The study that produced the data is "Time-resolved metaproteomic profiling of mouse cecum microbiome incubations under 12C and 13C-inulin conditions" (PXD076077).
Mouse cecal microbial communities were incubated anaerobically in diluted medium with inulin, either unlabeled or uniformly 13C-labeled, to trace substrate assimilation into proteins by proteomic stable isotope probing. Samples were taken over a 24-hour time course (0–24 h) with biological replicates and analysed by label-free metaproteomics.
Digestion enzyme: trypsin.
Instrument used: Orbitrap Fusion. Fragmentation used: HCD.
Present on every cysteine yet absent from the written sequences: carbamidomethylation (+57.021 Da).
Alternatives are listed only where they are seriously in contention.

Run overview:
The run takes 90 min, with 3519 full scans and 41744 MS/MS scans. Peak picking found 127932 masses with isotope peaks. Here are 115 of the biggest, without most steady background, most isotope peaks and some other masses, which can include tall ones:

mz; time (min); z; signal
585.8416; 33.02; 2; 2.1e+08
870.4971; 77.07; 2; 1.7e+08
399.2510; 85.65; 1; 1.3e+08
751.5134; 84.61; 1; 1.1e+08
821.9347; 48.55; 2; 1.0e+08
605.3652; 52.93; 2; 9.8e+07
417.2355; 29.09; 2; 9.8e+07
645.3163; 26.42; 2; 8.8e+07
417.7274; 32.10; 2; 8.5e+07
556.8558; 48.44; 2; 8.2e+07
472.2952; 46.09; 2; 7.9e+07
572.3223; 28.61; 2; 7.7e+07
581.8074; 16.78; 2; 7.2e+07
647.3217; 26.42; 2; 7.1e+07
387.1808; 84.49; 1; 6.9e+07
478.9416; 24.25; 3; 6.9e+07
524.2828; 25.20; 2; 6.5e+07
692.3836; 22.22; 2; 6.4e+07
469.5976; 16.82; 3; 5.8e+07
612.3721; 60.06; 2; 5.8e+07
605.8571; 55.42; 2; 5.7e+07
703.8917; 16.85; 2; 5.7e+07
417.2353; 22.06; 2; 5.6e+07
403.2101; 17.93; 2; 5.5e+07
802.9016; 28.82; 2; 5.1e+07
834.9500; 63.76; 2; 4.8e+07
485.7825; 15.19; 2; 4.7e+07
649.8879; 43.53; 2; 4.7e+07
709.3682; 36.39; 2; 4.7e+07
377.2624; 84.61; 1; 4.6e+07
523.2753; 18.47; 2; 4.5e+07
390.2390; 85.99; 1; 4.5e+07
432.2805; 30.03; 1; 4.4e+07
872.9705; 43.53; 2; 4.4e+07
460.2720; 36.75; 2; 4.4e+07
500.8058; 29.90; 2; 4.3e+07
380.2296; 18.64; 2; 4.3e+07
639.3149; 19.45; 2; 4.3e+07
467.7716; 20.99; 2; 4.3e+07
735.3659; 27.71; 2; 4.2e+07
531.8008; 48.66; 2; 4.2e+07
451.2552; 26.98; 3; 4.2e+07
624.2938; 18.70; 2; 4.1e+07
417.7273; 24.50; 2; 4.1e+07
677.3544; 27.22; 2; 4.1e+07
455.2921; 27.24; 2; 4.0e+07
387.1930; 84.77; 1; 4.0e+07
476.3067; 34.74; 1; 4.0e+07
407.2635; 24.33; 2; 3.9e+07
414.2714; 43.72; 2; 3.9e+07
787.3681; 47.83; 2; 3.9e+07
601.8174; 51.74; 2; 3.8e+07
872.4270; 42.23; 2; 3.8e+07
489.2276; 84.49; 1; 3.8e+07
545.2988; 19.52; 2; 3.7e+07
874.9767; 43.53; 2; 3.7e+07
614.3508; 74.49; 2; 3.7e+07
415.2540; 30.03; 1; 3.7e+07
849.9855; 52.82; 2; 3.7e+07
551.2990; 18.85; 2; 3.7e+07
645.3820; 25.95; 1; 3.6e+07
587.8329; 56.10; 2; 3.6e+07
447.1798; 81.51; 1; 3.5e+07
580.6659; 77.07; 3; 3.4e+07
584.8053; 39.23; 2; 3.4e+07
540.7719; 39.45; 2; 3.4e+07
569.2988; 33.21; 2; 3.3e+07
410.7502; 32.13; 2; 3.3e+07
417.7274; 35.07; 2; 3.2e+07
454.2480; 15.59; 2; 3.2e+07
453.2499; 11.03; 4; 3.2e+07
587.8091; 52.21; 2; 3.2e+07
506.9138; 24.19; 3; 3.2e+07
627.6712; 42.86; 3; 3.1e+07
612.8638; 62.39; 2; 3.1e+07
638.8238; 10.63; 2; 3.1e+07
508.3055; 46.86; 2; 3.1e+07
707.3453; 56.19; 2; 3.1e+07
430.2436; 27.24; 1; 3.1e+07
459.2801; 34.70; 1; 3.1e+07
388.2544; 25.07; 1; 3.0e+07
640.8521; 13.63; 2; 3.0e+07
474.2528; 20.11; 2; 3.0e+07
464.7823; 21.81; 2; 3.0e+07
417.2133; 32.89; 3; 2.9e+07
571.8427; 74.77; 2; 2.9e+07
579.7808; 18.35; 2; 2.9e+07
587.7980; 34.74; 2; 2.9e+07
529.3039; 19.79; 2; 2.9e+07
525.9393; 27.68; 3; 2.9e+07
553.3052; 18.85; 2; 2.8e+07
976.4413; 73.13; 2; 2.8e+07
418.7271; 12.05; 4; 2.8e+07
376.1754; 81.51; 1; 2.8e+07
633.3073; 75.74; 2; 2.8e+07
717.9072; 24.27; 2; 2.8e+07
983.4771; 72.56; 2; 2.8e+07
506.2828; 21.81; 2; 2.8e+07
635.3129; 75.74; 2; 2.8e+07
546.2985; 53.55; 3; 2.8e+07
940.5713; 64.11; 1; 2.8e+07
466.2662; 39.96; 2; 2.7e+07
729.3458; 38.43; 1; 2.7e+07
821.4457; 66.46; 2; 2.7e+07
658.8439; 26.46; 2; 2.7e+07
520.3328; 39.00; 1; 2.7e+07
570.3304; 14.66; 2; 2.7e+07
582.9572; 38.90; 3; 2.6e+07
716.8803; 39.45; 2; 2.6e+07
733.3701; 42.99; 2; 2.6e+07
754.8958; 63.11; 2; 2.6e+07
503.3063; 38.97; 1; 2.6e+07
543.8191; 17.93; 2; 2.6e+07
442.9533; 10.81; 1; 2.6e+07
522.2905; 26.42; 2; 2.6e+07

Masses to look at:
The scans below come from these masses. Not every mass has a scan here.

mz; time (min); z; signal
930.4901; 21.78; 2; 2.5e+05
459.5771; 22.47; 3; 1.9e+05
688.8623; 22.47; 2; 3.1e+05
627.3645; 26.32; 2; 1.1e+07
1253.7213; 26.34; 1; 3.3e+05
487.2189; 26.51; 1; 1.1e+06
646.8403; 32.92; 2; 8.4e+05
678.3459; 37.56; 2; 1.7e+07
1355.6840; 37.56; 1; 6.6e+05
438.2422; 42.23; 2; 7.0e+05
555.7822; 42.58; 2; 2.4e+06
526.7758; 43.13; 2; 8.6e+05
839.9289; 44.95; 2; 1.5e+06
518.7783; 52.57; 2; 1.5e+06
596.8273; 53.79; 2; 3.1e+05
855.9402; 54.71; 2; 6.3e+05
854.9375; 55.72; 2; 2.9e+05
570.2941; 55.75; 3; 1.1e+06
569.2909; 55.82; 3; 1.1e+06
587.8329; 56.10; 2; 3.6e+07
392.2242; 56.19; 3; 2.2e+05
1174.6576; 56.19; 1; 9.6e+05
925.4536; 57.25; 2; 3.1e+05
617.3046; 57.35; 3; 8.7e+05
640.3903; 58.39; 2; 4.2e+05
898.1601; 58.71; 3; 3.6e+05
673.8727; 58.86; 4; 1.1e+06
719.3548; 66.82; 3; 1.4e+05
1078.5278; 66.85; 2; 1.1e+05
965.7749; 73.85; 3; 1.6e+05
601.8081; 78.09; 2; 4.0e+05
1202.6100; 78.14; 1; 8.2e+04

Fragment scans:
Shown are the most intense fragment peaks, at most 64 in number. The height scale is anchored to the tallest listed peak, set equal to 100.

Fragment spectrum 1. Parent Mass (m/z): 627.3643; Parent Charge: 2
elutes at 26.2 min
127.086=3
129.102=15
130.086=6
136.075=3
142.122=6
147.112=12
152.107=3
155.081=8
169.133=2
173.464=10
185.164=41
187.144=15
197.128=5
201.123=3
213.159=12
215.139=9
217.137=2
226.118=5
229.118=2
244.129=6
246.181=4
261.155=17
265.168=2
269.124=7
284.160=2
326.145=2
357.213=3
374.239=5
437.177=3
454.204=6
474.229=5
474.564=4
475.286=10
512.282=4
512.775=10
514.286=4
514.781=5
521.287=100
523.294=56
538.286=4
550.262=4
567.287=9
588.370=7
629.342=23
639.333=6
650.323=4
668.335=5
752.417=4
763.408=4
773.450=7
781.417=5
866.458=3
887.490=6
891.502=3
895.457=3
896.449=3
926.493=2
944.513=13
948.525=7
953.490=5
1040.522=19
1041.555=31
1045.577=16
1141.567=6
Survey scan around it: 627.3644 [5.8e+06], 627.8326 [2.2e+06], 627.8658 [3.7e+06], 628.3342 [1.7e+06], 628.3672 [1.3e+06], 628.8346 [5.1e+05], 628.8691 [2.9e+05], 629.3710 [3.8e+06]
Best candidate: LVPGNGQITINK (prob. 0.99)
Identified fragments: y1 (147.112) | y2 (261.155) | y3 (374.239) | y4 (475.286) | y5 (588.370) | y7 (773.450) | y8 (887.490) | y9 (944.513) | y10^2 (521.287) | b2 (213.159) | y1-18 (129.102) | y1-17 (130.086) | y2-17 (244.129) | y3-17 (357.213) | y10-18^2 (512.282) | y10-17^2 (512.775) | a2 (185.164) | int(PG-28) (127.086) | int(PG) (155.081) | int(VP-28) (169.133) | int(IT-28) (187.144) | int(VP) (197.128) | int(IT) (215.139) | int(PGN) (269.124) | int(PGNG) (326.145) | int(PGNGQ) (454.204) | int(PGNGQI) (567.287)

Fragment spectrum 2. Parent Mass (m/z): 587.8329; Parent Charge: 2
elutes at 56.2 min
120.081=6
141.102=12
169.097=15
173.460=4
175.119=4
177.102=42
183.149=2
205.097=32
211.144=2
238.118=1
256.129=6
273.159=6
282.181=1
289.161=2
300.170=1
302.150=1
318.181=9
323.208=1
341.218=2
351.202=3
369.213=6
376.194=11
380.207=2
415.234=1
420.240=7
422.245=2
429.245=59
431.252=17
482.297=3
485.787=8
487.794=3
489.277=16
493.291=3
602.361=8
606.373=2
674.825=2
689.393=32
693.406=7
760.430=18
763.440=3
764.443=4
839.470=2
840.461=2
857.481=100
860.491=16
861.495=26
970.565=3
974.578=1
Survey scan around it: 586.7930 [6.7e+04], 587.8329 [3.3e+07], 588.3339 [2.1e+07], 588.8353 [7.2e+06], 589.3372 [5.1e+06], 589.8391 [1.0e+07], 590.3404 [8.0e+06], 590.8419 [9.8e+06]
Best candidate: GFLPASLISNR (prob. 0.99)
Identified fragments: y1 (175.119) | y2 (289.161) | y3 (376.194) | y4 (489.277) | y5 (602.361) | y6 (689.393) | y7 (760.430) | y8 (857.481) | y8^2 (429.245) | y9 (970.565) | y9^2 (485.787) | b2 (205.097) | b3 (318.181) | b4 (415.234) | y8-18 (839.470) | y8-17 (840.461) | y8-18^2 (420.240) | b3-18 (300.170) | a2 (177.102) | int(PA-28) (141.102) | int(PA) (169.097) | int(LP-28) (183.149) | int(LP) (211.144) | int(PAS-18) (238.118) | int(PAS) (256.129) | int(LPA) (282.181) | int(LPAS) (369.213) | int(PASLI) (482.297) | Imm-F (120.081)

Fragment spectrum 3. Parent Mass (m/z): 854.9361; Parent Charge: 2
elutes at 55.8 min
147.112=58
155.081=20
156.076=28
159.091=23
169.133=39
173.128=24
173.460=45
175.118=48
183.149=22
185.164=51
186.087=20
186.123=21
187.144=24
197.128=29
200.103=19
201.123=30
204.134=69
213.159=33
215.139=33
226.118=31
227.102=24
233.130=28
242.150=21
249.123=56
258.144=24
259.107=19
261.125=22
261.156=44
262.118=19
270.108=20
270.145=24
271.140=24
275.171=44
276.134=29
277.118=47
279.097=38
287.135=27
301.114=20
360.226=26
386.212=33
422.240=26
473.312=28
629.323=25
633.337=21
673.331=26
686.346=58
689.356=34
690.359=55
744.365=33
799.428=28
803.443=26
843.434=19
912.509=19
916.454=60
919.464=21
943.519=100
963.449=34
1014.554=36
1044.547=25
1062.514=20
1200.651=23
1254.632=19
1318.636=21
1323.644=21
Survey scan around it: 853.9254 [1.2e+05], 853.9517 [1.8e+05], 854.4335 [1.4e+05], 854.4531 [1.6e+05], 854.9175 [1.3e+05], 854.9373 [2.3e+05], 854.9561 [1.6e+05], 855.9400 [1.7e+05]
Best candidate: YDAQALKPFSYFAGK isolated at M+3 (prob. 0.99)
Identified fragments: y1 (147.112) | y2 (204.134) | y3 (275.171) | y4 (422.240) | y8 (916.454) | y9 (1044.547) | b2 (279.097) | y2-18 (186.123) | y3-17 (258.144)

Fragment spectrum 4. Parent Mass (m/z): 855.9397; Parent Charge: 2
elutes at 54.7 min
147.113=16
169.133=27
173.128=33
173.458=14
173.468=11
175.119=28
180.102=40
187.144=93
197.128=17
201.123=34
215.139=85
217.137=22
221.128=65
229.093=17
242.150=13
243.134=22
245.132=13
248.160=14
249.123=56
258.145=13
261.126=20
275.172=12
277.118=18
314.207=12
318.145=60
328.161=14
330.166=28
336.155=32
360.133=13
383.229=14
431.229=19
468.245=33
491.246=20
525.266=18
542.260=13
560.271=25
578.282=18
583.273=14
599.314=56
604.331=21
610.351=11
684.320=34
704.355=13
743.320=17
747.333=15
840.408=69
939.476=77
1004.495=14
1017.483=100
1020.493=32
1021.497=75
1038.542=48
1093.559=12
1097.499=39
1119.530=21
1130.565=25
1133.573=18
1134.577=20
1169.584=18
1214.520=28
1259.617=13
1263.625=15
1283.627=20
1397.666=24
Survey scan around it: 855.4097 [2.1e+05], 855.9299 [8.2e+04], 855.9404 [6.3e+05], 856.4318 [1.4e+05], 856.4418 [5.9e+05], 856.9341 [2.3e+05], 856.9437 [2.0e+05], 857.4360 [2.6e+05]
Best candidate: TFSIEIPTDNVTDQK isolated at M+3 (prob. 0.90)
Identified fragments: y1 (147.113) | y2 (275.172) | y4 (491.246) | y6 (704.355) | y9 (1017.483) | y10 (1130.565) | y11 (1259.617) | b2 (249.123) | b3 (336.155) | b5 (578.282) | b9 (1004.495) | y2-17 (258.145) | b3-18 (318.145) | b4-18 (431.229) | b5-18 (560.271) | a2 (221.128) | int(SIE) (330.166)

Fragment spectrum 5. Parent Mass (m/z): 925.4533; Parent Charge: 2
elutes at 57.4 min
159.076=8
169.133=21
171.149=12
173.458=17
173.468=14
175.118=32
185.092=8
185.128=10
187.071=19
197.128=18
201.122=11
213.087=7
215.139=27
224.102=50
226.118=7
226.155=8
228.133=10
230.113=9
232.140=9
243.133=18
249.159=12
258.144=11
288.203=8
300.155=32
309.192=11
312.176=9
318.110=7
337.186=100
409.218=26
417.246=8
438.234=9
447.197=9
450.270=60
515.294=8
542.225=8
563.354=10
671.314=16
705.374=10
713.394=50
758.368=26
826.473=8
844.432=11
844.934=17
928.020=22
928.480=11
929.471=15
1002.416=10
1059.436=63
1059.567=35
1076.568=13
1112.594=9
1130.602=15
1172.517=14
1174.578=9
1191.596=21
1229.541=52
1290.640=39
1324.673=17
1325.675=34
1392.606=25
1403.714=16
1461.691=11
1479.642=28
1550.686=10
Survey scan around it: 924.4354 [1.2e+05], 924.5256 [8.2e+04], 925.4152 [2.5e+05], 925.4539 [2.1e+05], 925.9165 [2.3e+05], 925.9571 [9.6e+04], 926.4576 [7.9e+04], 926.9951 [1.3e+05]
Best candidate: ELMDAVDSYIPTPDRK (prob. 0.85)
Identified fragments: y4 (515.294) | y6 (713.394) | y7 (826.473) | y9 (1076.568) | y10 (1191.596) | b2 (243.133) | y10-17 (1174.578) | b5-18 (542.225) | a2 (215.139)

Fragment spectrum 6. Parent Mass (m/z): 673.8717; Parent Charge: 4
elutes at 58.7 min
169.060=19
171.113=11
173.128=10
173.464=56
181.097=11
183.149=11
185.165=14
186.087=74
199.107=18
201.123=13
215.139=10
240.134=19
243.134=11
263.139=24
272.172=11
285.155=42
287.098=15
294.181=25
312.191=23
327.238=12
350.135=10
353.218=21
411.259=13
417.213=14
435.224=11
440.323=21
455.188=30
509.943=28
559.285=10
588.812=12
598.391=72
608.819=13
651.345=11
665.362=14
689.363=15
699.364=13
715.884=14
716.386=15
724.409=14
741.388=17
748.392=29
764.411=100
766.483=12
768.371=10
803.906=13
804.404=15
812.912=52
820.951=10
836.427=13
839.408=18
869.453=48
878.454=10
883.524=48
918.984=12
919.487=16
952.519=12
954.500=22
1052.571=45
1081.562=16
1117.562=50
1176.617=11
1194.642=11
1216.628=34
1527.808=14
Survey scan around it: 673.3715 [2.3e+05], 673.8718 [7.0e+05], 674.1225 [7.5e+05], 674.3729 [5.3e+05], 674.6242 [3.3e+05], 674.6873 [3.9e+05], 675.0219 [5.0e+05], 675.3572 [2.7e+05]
Best candidate: KVVISAPAGNDLPTIVYNVNHETLK (prob. 0.99)
Identified fragments: y6 (741.388) | y8 (954.500) | y9 (1117.562) | y9^2 (559.285) | y10 (1216.628) | y10^2 (608.819) | y11^2 (665.362) | y12^2 (715.884) | y13 (1527.808) | y13^2 (764.411) | y13^3 (509.943) | y14^2 (820.951) | b3 (327.238) | b4 (440.323) | b6 (598.391) | b8 (766.483) | b11 (1052.571) | y15-18^2 (869.453) | int(APA) (240.134) | int(GND) (287.098) | int(LPT-18) (294.181) | int(LPT) (312.191) | int(PTIV) (411.259) | int(PAGND) (455.188) | y12^2 13C (716.386)

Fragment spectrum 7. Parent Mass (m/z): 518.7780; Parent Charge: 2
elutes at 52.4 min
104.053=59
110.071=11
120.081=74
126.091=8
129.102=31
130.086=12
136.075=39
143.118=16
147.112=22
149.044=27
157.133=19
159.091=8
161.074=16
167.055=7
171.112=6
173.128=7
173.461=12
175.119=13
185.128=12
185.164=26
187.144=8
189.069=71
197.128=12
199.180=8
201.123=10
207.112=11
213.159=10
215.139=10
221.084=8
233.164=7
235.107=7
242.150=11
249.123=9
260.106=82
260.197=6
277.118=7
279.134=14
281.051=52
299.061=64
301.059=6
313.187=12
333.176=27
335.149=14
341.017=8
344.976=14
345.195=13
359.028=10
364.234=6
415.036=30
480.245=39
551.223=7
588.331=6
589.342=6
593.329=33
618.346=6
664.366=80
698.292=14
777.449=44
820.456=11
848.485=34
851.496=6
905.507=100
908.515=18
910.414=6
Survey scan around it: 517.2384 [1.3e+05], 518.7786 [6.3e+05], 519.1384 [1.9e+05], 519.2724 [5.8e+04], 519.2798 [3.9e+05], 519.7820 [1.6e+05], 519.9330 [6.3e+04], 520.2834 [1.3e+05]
Best candidate: MGALALFGEK (prob. 0.99)
Identified fragments: y1 (147.112) | y3 (333.176) | y4 (480.245) | y5 (593.329) | y6 (664.366) | y7 (777.449) | y8 (848.485) | y9 (905.507) | b2 (189.069) | b3 (260.106) | y1-18 (129.102) | y1-17 (130.086) | a2 (161.074) | int(AL-28) (157.133) | int(AL) (185.128) | int(GAL) (242.150) | int(GALA) (313.187) | Imm-M (104.053) | Imm-F (120.081)

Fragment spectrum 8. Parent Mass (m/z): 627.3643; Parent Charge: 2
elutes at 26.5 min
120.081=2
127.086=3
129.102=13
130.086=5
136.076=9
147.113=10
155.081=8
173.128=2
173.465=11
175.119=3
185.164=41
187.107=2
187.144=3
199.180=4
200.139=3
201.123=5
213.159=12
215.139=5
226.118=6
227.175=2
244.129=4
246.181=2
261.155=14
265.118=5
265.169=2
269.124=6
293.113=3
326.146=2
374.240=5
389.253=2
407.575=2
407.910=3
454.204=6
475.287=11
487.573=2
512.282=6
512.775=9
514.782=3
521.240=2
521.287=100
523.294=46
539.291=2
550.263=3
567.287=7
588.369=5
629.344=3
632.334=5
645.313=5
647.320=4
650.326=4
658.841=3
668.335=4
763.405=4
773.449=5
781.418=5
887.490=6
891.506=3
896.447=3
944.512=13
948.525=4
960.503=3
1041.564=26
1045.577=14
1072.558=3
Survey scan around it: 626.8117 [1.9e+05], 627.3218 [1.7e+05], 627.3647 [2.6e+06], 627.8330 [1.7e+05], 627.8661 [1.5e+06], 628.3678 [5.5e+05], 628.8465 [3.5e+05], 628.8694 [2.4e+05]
Same precursor as scan 1 and at about the same time. Recurring here: that scan's y2, y3, y4, y5, y7, y8, y9 and y10^2.
Best candidate: LVPGNGQITINK (prob. 0.99)
Identified fragments: y1 (147.113) | y2 (261.155) | y3 (374.240) | y4 (475.287) | y5 (588.369) | y7 (773.449) | y8 (887.490) | y9 (944.512) | y10 (1041.564) | y10^2 (521.287) | b2 (213.159) | y1-18 (129.102) | y1-17 (130.086) | y2-17 (244.129) | y10-18^2 (512.282) | y10-17^2 (512.775) | a2 (185.164) | int(PG-28) (127.086) | int(PG) (155.081) | int(IT-28) (187.144) | int(IT) (215.139) | int(PGN) (269.124) | int(PGNG) (326.146) | int(PGNGQ) (454.204) | int(PGNGQI) (567.287)

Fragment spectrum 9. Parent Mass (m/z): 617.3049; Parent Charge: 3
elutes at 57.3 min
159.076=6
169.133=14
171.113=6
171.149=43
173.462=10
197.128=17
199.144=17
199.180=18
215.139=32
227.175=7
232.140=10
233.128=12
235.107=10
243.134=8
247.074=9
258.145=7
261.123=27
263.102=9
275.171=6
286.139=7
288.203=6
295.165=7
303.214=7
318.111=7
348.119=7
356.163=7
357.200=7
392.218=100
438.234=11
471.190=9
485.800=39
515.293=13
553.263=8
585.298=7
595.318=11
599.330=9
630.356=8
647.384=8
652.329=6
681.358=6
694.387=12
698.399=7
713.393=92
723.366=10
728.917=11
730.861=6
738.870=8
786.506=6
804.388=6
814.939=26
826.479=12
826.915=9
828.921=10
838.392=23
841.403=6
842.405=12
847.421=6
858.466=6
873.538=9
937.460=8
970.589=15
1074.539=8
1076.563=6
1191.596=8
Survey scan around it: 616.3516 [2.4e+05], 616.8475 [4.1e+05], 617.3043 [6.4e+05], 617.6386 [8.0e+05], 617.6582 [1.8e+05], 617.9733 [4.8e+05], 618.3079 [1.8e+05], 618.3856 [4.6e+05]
Same neutral mass as scan 5, in a different charge state and at about the same time. The peaks in common include scan 5's b2, y4, y6, y7, y9 and y10.
Best candidate: ELMDAVDSYIPTPDRK (prob. 0.99)
Identified fragments: y2 (303.214) | y4 (515.293) | y6 (713.393) | y6^2 (357.200) | y7 (826.479) | y9 (1076.563) | y10 (1191.596) | y12^2 (681.358) | y13^2 (738.870) | y14^2 (804.388) | b2 (243.134) | b3-18 (356.163) | b4-18 (471.190) | a2 (215.139) | int(DAV) (286.139) | int(MDA) (318.111)

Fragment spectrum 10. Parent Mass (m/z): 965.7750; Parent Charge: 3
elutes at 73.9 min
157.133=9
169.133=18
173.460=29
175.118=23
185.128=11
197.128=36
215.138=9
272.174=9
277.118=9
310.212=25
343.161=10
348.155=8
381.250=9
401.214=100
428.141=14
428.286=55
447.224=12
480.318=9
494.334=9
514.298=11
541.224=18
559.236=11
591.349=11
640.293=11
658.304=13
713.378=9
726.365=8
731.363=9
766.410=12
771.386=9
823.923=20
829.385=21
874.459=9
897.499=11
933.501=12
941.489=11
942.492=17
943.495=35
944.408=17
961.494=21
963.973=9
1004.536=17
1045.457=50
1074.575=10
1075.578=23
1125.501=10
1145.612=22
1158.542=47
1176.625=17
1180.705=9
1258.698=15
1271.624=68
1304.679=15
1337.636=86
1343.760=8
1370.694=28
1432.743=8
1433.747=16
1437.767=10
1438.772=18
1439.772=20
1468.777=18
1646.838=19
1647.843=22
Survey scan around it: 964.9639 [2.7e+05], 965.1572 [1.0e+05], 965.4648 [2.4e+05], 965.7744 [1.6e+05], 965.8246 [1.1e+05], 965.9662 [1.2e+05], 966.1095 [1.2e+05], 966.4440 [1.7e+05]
Best candidate: HLPGM(ox)SQQTEYVDLCAFCDLIPER (prob. 0.60)
Identified fragments: y1 (175.118) | y3 (401.214) | y4 (514.298) | b10 (1125.501)

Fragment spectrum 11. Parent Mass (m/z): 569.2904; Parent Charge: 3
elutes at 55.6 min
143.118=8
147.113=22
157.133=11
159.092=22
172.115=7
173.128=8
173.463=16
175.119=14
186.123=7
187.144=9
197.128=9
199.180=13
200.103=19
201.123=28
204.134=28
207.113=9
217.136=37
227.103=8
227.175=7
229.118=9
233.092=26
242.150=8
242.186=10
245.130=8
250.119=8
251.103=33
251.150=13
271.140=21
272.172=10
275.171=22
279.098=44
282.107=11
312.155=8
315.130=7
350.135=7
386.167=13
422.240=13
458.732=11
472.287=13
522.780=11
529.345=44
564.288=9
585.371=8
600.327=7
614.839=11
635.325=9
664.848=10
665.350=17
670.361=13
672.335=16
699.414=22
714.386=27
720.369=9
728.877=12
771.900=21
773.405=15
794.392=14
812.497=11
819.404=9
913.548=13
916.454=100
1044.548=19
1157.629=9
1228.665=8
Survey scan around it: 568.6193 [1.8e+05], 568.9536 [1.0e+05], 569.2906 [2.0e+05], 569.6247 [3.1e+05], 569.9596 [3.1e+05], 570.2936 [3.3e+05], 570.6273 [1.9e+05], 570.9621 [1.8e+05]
Best candidate: YDAQALKPFSYFAGK (prob. 0.99)
Identified fragments: y1 (147.113) | y2 (204.134) | y3 (275.171) | y4 (422.240) | y6 (672.335) | y7 (819.404) | y8 (916.454) | y8^2 (458.732) | y9 (1044.548) | y9^2 (522.780) | y10 (1157.629) | y11 (1228.665) | y11^2 (614.839) | y13^2 (714.386) | y14^2 (771.900) | b2 (279.098) | b3 (350.135) | y2-18 (186.123) | y12-17^2 (670.361) | a2 (251.103) | int(AQ) (200.103) | int(LK) (242.186) | int(PF) (245.130) | int(AQA) (271.140) | int(DAQ) (315.130) | int(DAQA) (386.167)

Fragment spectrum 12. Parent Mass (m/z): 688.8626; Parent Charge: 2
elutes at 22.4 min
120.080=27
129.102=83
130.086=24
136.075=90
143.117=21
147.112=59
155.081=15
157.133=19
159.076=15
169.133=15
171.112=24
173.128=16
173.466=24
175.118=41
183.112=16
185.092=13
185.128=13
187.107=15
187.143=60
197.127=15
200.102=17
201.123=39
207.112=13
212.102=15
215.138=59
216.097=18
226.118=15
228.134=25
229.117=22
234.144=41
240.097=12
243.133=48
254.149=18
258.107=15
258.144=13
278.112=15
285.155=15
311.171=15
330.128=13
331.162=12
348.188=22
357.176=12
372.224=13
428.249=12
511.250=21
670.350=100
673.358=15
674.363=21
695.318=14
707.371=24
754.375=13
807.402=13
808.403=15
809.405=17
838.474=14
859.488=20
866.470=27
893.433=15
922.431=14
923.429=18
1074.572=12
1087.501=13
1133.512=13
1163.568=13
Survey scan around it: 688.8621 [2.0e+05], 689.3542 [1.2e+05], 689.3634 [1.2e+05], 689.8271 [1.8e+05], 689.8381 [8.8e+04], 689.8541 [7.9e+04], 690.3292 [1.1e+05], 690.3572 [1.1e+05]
Best candidate: RDVLADPVYNSK (prob. 0.99)
Identified fragments: y1 (147.112) | y2 (234.144) | y3 (348.188) | y4 (511.250) | y6 (707.371) | y8 (893.433) | b6 (670.350) | b8 (866.470) | y1-18 (129.102) | y1-17 (130.086) | y3-17 (331.162) | a8 (838.474) | Imm-Y (136.075)

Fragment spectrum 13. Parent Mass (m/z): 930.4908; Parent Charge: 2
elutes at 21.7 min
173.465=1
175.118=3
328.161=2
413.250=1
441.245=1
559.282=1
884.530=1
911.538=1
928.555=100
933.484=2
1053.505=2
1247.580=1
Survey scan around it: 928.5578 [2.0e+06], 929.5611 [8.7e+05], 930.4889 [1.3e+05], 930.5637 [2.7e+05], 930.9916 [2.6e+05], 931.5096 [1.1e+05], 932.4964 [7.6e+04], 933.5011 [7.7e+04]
Best candidate: LALTLTGHGAHASAPETGR (prob. 0.60)
Identified fragments: y1 (175.118) | y5 (559.282) | y11 (1053.505) | y13 (1247.580)

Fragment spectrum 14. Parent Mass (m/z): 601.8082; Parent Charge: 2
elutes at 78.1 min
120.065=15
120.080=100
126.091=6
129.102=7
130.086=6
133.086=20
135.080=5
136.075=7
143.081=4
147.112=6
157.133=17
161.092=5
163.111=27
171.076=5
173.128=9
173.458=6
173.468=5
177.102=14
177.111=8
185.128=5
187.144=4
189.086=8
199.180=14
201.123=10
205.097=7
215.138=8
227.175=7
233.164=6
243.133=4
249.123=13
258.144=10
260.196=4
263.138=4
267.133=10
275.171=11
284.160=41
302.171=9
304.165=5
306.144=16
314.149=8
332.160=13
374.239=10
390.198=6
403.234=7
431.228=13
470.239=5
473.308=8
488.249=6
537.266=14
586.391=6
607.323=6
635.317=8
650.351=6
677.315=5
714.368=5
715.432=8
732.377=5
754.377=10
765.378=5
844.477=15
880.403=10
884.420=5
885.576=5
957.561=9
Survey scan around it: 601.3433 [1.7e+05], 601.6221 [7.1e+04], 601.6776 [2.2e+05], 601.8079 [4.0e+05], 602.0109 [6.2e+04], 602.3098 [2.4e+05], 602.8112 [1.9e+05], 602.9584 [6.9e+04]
Best candidate: STIFPSFVGFT (prob. 0.99)
Identified fragments: y1 (120.065) | y2 (267.133) | y7 (754.377) | b2 (189.086) | b3 (302.171) | y2-18 (249.123) | y3-18 (306.144) | b2-18 (171.076) | b3-18 (284.160) | b4-18 (431.228) | a2 (161.092) | int(FVG) (304.165) | int(FPS-18) (314.149) | int(FPS) (332.160) | int(PSFVG) (488.249) | int(PSFVGF) (635.317) | Imm-F (120.080)

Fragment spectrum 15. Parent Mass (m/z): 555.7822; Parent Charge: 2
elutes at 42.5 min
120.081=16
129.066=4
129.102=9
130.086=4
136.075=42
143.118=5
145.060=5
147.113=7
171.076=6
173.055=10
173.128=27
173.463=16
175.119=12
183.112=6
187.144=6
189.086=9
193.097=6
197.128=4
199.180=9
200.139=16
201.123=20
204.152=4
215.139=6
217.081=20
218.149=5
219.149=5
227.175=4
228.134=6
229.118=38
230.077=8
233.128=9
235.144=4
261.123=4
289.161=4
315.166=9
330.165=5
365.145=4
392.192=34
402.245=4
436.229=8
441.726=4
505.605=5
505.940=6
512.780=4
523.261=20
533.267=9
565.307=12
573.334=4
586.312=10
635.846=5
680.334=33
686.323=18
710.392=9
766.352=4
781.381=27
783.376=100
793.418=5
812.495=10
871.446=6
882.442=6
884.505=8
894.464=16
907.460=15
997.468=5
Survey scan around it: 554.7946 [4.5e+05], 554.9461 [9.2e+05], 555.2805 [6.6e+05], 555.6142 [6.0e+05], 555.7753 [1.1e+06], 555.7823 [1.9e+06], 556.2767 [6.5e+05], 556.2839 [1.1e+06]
Best candidate: LN(deam)VPYSFNR (prob. 0.99)
Identified fragments: y1 (175.119) | y2 (289.161) | y3 (436.229) | y4 (523.261) | y5 (686.323) | y6 (783.376) | y6^2 (392.192) | y7 (882.442) | y7^2 (441.726) | y8 (997.468) | b2 (229.118) | y6-17 (766.352) | a2 (201.123) | int(VP) (197.128) | int(PY-28) (233.128) | int(PY) (261.123) | Imm-F (120.081) | Imm-Y (136.075)

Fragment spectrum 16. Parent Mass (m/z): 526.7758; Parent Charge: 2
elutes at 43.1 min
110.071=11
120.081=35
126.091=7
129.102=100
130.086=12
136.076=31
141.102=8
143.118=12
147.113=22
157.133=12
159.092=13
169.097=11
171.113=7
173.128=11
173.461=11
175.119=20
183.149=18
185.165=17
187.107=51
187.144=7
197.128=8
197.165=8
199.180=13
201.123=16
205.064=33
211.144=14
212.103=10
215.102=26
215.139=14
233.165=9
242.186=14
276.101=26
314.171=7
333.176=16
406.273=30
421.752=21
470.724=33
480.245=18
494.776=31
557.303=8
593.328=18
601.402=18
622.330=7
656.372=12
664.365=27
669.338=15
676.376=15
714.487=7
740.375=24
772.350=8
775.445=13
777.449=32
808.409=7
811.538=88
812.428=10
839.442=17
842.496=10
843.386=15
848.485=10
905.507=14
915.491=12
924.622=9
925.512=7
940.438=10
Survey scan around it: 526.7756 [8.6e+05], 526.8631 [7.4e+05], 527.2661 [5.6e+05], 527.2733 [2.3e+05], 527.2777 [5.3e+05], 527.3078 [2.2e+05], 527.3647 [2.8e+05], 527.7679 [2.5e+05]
Against scan 7, this peptide measures about 16.00 Da heavier. Recurring here: that scan's y1, y3, y4, y5, y6, y7, y8 and y9. Moved by the same mass: that scan's b2 to 205.064, b3 to 276.101.
Best candidate: M(ox)GALALFGEK (prob. 0.99)
Identified fragments: y1 (147.113) | y3 (333.176) | y4 (480.245) | y5 (593.328) | y6 (664.365) | y7 (777.449) | y8 (848.485) | y9 (905.507) | b2 (205.064) | b3 (276.101) | y1-18 (129.102) | y1-17 (130.086) | b3-64 (212.103) | b7-64 (656.372) | prec-64^2 (494.776) | Imm-F (120.081)

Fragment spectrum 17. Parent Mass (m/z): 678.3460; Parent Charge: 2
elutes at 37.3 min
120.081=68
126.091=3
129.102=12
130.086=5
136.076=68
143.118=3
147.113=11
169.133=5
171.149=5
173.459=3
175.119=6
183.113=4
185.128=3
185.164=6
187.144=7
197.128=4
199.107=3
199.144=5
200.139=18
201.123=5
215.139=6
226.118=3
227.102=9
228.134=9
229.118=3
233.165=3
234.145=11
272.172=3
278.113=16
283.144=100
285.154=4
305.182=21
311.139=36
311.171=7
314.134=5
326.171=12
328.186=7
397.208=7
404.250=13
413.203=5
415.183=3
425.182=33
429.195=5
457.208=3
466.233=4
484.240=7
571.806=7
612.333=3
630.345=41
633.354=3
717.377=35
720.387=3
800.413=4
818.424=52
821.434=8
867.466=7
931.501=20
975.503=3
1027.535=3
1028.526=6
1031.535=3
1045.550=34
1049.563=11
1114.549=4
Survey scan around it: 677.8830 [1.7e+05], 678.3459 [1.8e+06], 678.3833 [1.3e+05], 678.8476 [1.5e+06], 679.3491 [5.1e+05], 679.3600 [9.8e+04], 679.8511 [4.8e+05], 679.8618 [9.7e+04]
Best candidate: FYNLTSPEVASK (prob. 0.99)
Identified fragments: y1 (147.113) | y2 (234.145) | y3 (305.182) | y4 (404.250) | y6 (630.345) | y7 (717.377) | y8 (818.424) | y9 (931.501) | y10 (1045.550) | b2 (311.139) | b3 (425.182) | y1-18 (129.102) | y1-17 (130.086) | y6-18 (612.333) | y8-18 (800.413) | y10-18 (1027.535) | y10-17 (1028.526) | a2 (283.144) | int(LT-28) (187.144) | int(LT-18) (197.128) | int(PE-28) (199.107) | int(NL-28) (200.139) | int(EV-28) (201.123) | int(LT) (215.139) | int(PE) (227.102) | int(NL) (228.134) | int(EV) (229.118) | int(YN) (278.113) | int(SPE) (314.134) | int(PEV) (326.171) | int(PEVA) (397.208) | int(SPEV) (413.203) | int(TSPE) (415.183) | int(PEVAS) (484.240) | Imm-F (120.081) | Imm-Y (136.076)

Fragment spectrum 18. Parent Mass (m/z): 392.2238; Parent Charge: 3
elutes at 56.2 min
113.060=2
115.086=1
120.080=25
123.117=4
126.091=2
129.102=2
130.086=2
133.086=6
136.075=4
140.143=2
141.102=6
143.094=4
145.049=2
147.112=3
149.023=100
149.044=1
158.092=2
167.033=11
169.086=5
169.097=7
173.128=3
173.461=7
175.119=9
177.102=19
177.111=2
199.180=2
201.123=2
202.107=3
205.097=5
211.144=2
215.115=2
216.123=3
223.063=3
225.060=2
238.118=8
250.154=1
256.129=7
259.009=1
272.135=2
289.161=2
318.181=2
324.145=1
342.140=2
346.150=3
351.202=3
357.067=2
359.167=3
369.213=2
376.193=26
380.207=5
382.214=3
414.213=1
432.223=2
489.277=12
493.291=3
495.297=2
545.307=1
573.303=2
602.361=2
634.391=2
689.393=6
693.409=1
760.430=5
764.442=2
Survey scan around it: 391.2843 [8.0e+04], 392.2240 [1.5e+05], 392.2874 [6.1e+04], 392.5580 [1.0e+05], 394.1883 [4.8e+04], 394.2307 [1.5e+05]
Same neutral mass as scan 2, in a different charge state and at about the same time. The peaks in common include that scan's b3, y1, y2, y3, y4, y5, y6 and y7.
Best candidate: GFLPASLISNR (prob. 0.99)
Identified fragments: y1 (175.119) | y2 (289.161) | y3 (376.193) | y4 (489.277) | y5 (602.361) | y6 (689.393) | y7 (760.430) | b2 (205.097) | b3 (318.181) | b6 (573.303) | y1-17 (158.092) | y2-17 (272.135) | y3-17 (359.167) | a2 (177.102) | a6 (545.307) | int(PAS-18) (238.118) | int(PAS) (256.129) | int(LPAS) (369.213) | Imm-F (120.080)

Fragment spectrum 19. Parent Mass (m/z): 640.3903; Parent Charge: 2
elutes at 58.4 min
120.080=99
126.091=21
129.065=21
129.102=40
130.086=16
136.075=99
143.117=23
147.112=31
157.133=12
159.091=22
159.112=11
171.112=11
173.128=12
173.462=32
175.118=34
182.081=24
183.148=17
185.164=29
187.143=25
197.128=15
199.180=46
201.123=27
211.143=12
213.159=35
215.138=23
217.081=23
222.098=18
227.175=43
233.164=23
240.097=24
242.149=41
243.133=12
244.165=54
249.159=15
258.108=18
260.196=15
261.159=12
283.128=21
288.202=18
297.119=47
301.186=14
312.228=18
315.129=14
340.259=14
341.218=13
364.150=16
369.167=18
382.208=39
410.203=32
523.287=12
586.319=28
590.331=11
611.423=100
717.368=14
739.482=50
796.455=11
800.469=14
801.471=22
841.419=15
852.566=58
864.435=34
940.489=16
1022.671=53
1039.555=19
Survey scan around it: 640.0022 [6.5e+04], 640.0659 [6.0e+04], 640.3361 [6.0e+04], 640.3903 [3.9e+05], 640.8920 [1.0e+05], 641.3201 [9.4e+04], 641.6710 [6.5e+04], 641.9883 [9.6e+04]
Best candidate: EQGLLQPIILR (prob. 0.99)
Identified fragments: y1 (175.118) | y2 (288.202) | y5 (611.423) | y6 (739.482) | y7 (852.566) | y9 (1022.671) | b2 (258.108) | b3 (315.129) | b2-18 (240.097) | b3-18 (297.119) | b4-18 (410.203) | b5-18 (523.287) | int(IIL) (340.259)

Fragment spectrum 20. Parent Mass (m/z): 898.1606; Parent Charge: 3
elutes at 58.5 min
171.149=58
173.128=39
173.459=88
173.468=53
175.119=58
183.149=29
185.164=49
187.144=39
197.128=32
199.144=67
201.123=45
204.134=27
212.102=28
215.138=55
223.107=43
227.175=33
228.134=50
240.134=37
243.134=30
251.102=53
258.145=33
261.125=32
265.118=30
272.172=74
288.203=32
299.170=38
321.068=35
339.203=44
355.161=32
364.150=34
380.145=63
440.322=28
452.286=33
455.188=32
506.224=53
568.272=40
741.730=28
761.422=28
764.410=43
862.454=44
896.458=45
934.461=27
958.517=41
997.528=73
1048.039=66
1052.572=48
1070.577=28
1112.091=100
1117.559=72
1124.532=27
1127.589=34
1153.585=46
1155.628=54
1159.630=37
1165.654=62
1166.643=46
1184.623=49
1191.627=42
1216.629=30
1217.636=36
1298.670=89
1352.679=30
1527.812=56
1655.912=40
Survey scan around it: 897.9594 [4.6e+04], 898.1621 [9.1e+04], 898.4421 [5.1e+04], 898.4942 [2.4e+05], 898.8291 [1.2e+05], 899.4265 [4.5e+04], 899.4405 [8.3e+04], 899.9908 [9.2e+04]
Same neutral mass as scan 6, at another charge and at about the same time. Recurring here: that scan's b4, b11, y9, y10, y13 and y13^2.
Best candidate: KVVISAPAGNDLPTIVYNVNHETLK (prob. 0.90)
Identified fragments: y9 (1117.559) | y10 (1216.629) | y13 (1527.812) | y13^2 (764.410) | y19^2 (1048.039) | b4 (440.322) | b11 (1052.572) | b12 (1165.654) | y10 13C (1217.636)

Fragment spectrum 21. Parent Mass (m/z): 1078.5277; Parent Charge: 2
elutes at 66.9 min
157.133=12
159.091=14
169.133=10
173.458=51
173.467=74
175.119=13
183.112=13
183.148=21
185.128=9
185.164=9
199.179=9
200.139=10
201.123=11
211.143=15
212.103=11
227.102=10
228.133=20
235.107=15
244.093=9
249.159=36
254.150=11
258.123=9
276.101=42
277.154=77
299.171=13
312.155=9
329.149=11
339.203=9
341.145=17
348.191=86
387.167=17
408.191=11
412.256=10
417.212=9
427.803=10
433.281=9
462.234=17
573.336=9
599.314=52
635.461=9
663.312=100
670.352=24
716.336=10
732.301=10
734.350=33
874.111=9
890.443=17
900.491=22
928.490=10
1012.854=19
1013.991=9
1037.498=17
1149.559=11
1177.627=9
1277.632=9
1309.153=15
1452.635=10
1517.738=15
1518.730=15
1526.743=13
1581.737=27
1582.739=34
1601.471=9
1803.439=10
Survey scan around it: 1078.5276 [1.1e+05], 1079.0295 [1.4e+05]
Best candidate: LYAINPENGFFGVAPGTNM(ox)K (prob. 0.90)
Identified fragments: y3 (408.191) | y6 (663.312) | y7 (734.350) | y9 (890.443) | y15 (1581.737) | b2 (277.154) | b3 (348.191) | y6-64 (599.314) | y7-64 (670.352) | y7-18 (716.336) | y15-64 (1517.738) | a2 (249.159) | int(GVA) (228.133) | int(AIN) (299.171) | int(NPE) (341.145) | int(YAIN) (462.234) | y15-64 13C (1518.730) | y15 13C (1582.739)

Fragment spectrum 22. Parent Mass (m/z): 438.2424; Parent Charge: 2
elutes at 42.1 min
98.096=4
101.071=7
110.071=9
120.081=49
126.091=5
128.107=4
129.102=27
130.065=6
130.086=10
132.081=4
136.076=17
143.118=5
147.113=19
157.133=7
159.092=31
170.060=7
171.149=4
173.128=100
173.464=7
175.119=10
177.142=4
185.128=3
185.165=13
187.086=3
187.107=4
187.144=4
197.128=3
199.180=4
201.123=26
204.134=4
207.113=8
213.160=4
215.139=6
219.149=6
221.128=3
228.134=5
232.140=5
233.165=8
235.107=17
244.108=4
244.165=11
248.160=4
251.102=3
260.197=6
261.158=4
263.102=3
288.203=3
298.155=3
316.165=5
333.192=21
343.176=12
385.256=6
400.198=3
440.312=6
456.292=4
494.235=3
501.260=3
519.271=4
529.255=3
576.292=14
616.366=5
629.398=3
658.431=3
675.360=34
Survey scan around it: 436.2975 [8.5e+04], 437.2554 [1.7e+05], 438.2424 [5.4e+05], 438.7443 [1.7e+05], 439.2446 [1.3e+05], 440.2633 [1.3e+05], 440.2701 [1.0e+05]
Best candidate: TVVGWWK (prob. 0.85)
Identified fragments: y1 (147.113) | y2 (333.192) | y3 (519.271) | y4 (576.292) | y5 (675.360) | b2 (201.123) | y1-18 (129.102) | y1-17 (130.086) | y2-17 (316.165) | y3-18 (501.260) | a2 (173.128) | int(GW) (244.108) | int(VGW) (343.176) | int(VGWW) (529.255) | Imm-W (159.092)

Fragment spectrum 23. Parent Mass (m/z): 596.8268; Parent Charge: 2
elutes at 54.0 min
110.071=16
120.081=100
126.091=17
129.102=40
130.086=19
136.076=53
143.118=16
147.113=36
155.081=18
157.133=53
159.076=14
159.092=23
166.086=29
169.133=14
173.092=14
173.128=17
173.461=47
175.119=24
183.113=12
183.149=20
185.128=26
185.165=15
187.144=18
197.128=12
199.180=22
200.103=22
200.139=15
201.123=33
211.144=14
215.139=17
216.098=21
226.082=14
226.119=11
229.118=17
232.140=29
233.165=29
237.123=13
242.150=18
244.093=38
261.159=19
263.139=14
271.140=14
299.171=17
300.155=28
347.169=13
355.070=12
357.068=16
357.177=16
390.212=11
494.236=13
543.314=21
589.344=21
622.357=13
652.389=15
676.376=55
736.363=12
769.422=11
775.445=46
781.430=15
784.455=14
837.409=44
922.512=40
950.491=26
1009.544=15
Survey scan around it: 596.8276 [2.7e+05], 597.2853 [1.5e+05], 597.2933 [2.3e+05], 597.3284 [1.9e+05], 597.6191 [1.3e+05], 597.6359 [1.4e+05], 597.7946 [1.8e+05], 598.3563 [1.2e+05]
Best candidate: AGAAFVSPFIGR (prob. 0.99)
Identified fragments: y1 (175.119) | y2 (232.140) | y5 (589.344) | y6 (676.376) | y7 (775.445) | y8 (922.512) | b3 (200.103) | b4 (271.140) | int(GAAF) (347.169) | Imm-F (120.081)

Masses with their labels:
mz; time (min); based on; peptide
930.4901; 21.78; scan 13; LALTLTGHGAHASAPETGR (uncertain)
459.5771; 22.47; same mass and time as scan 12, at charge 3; RDVLADPVYNSK
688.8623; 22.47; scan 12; RDVLADPVYNSK
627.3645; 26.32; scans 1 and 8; LVPGNGQITINK
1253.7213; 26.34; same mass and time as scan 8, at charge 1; LVPGNGQITINK
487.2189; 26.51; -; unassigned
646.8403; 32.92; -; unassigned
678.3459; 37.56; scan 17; FYNLTSPEVASK
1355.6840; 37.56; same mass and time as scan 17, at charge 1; FYNLTSPEVASK
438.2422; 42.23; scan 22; TVVGWWK
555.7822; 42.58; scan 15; LN(deam)VPYSFNR
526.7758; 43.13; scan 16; M(ox)GALALFGEK
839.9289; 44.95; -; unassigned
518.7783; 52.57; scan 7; MGALALFGEK
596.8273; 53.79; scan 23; AGAAFVSPFIGR
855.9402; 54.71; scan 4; TFSIEIPTDNVTDQK isolated at M+3
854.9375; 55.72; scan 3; YDAQALKPFSYFAGK isolated at M+3
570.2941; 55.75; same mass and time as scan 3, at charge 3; YDAQALKPFSYFAGK isolated at M+3
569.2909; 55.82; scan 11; YDAQALKPFSYFAGK
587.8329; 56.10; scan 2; GFLPASLISNR
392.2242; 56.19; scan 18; GFLPASLISNR
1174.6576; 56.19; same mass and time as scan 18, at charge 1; GFLPASLISNR
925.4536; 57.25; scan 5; ELMDAVDSYIPTPDRK
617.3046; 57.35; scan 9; ELMDAVDSYIPTPDRK
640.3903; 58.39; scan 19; EQGLLQPIILR
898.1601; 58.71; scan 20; KVVISAPAGNDLPTIVYNVNHETLK
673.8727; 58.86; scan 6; KVVISAPAGNDLPTIVYNVNHETLK
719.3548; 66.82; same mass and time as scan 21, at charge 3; LYAINPENGFFGVAPGTNM(ox)K
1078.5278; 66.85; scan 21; LYAINPENGFFGVAPGTNM(ox)K
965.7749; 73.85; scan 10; HLPGM(ox)SQQTEYVDLCAFCDLIPER (uncertain)
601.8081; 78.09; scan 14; STIFPSFVGFT
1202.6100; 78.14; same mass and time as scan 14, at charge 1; STIFPSFVGFT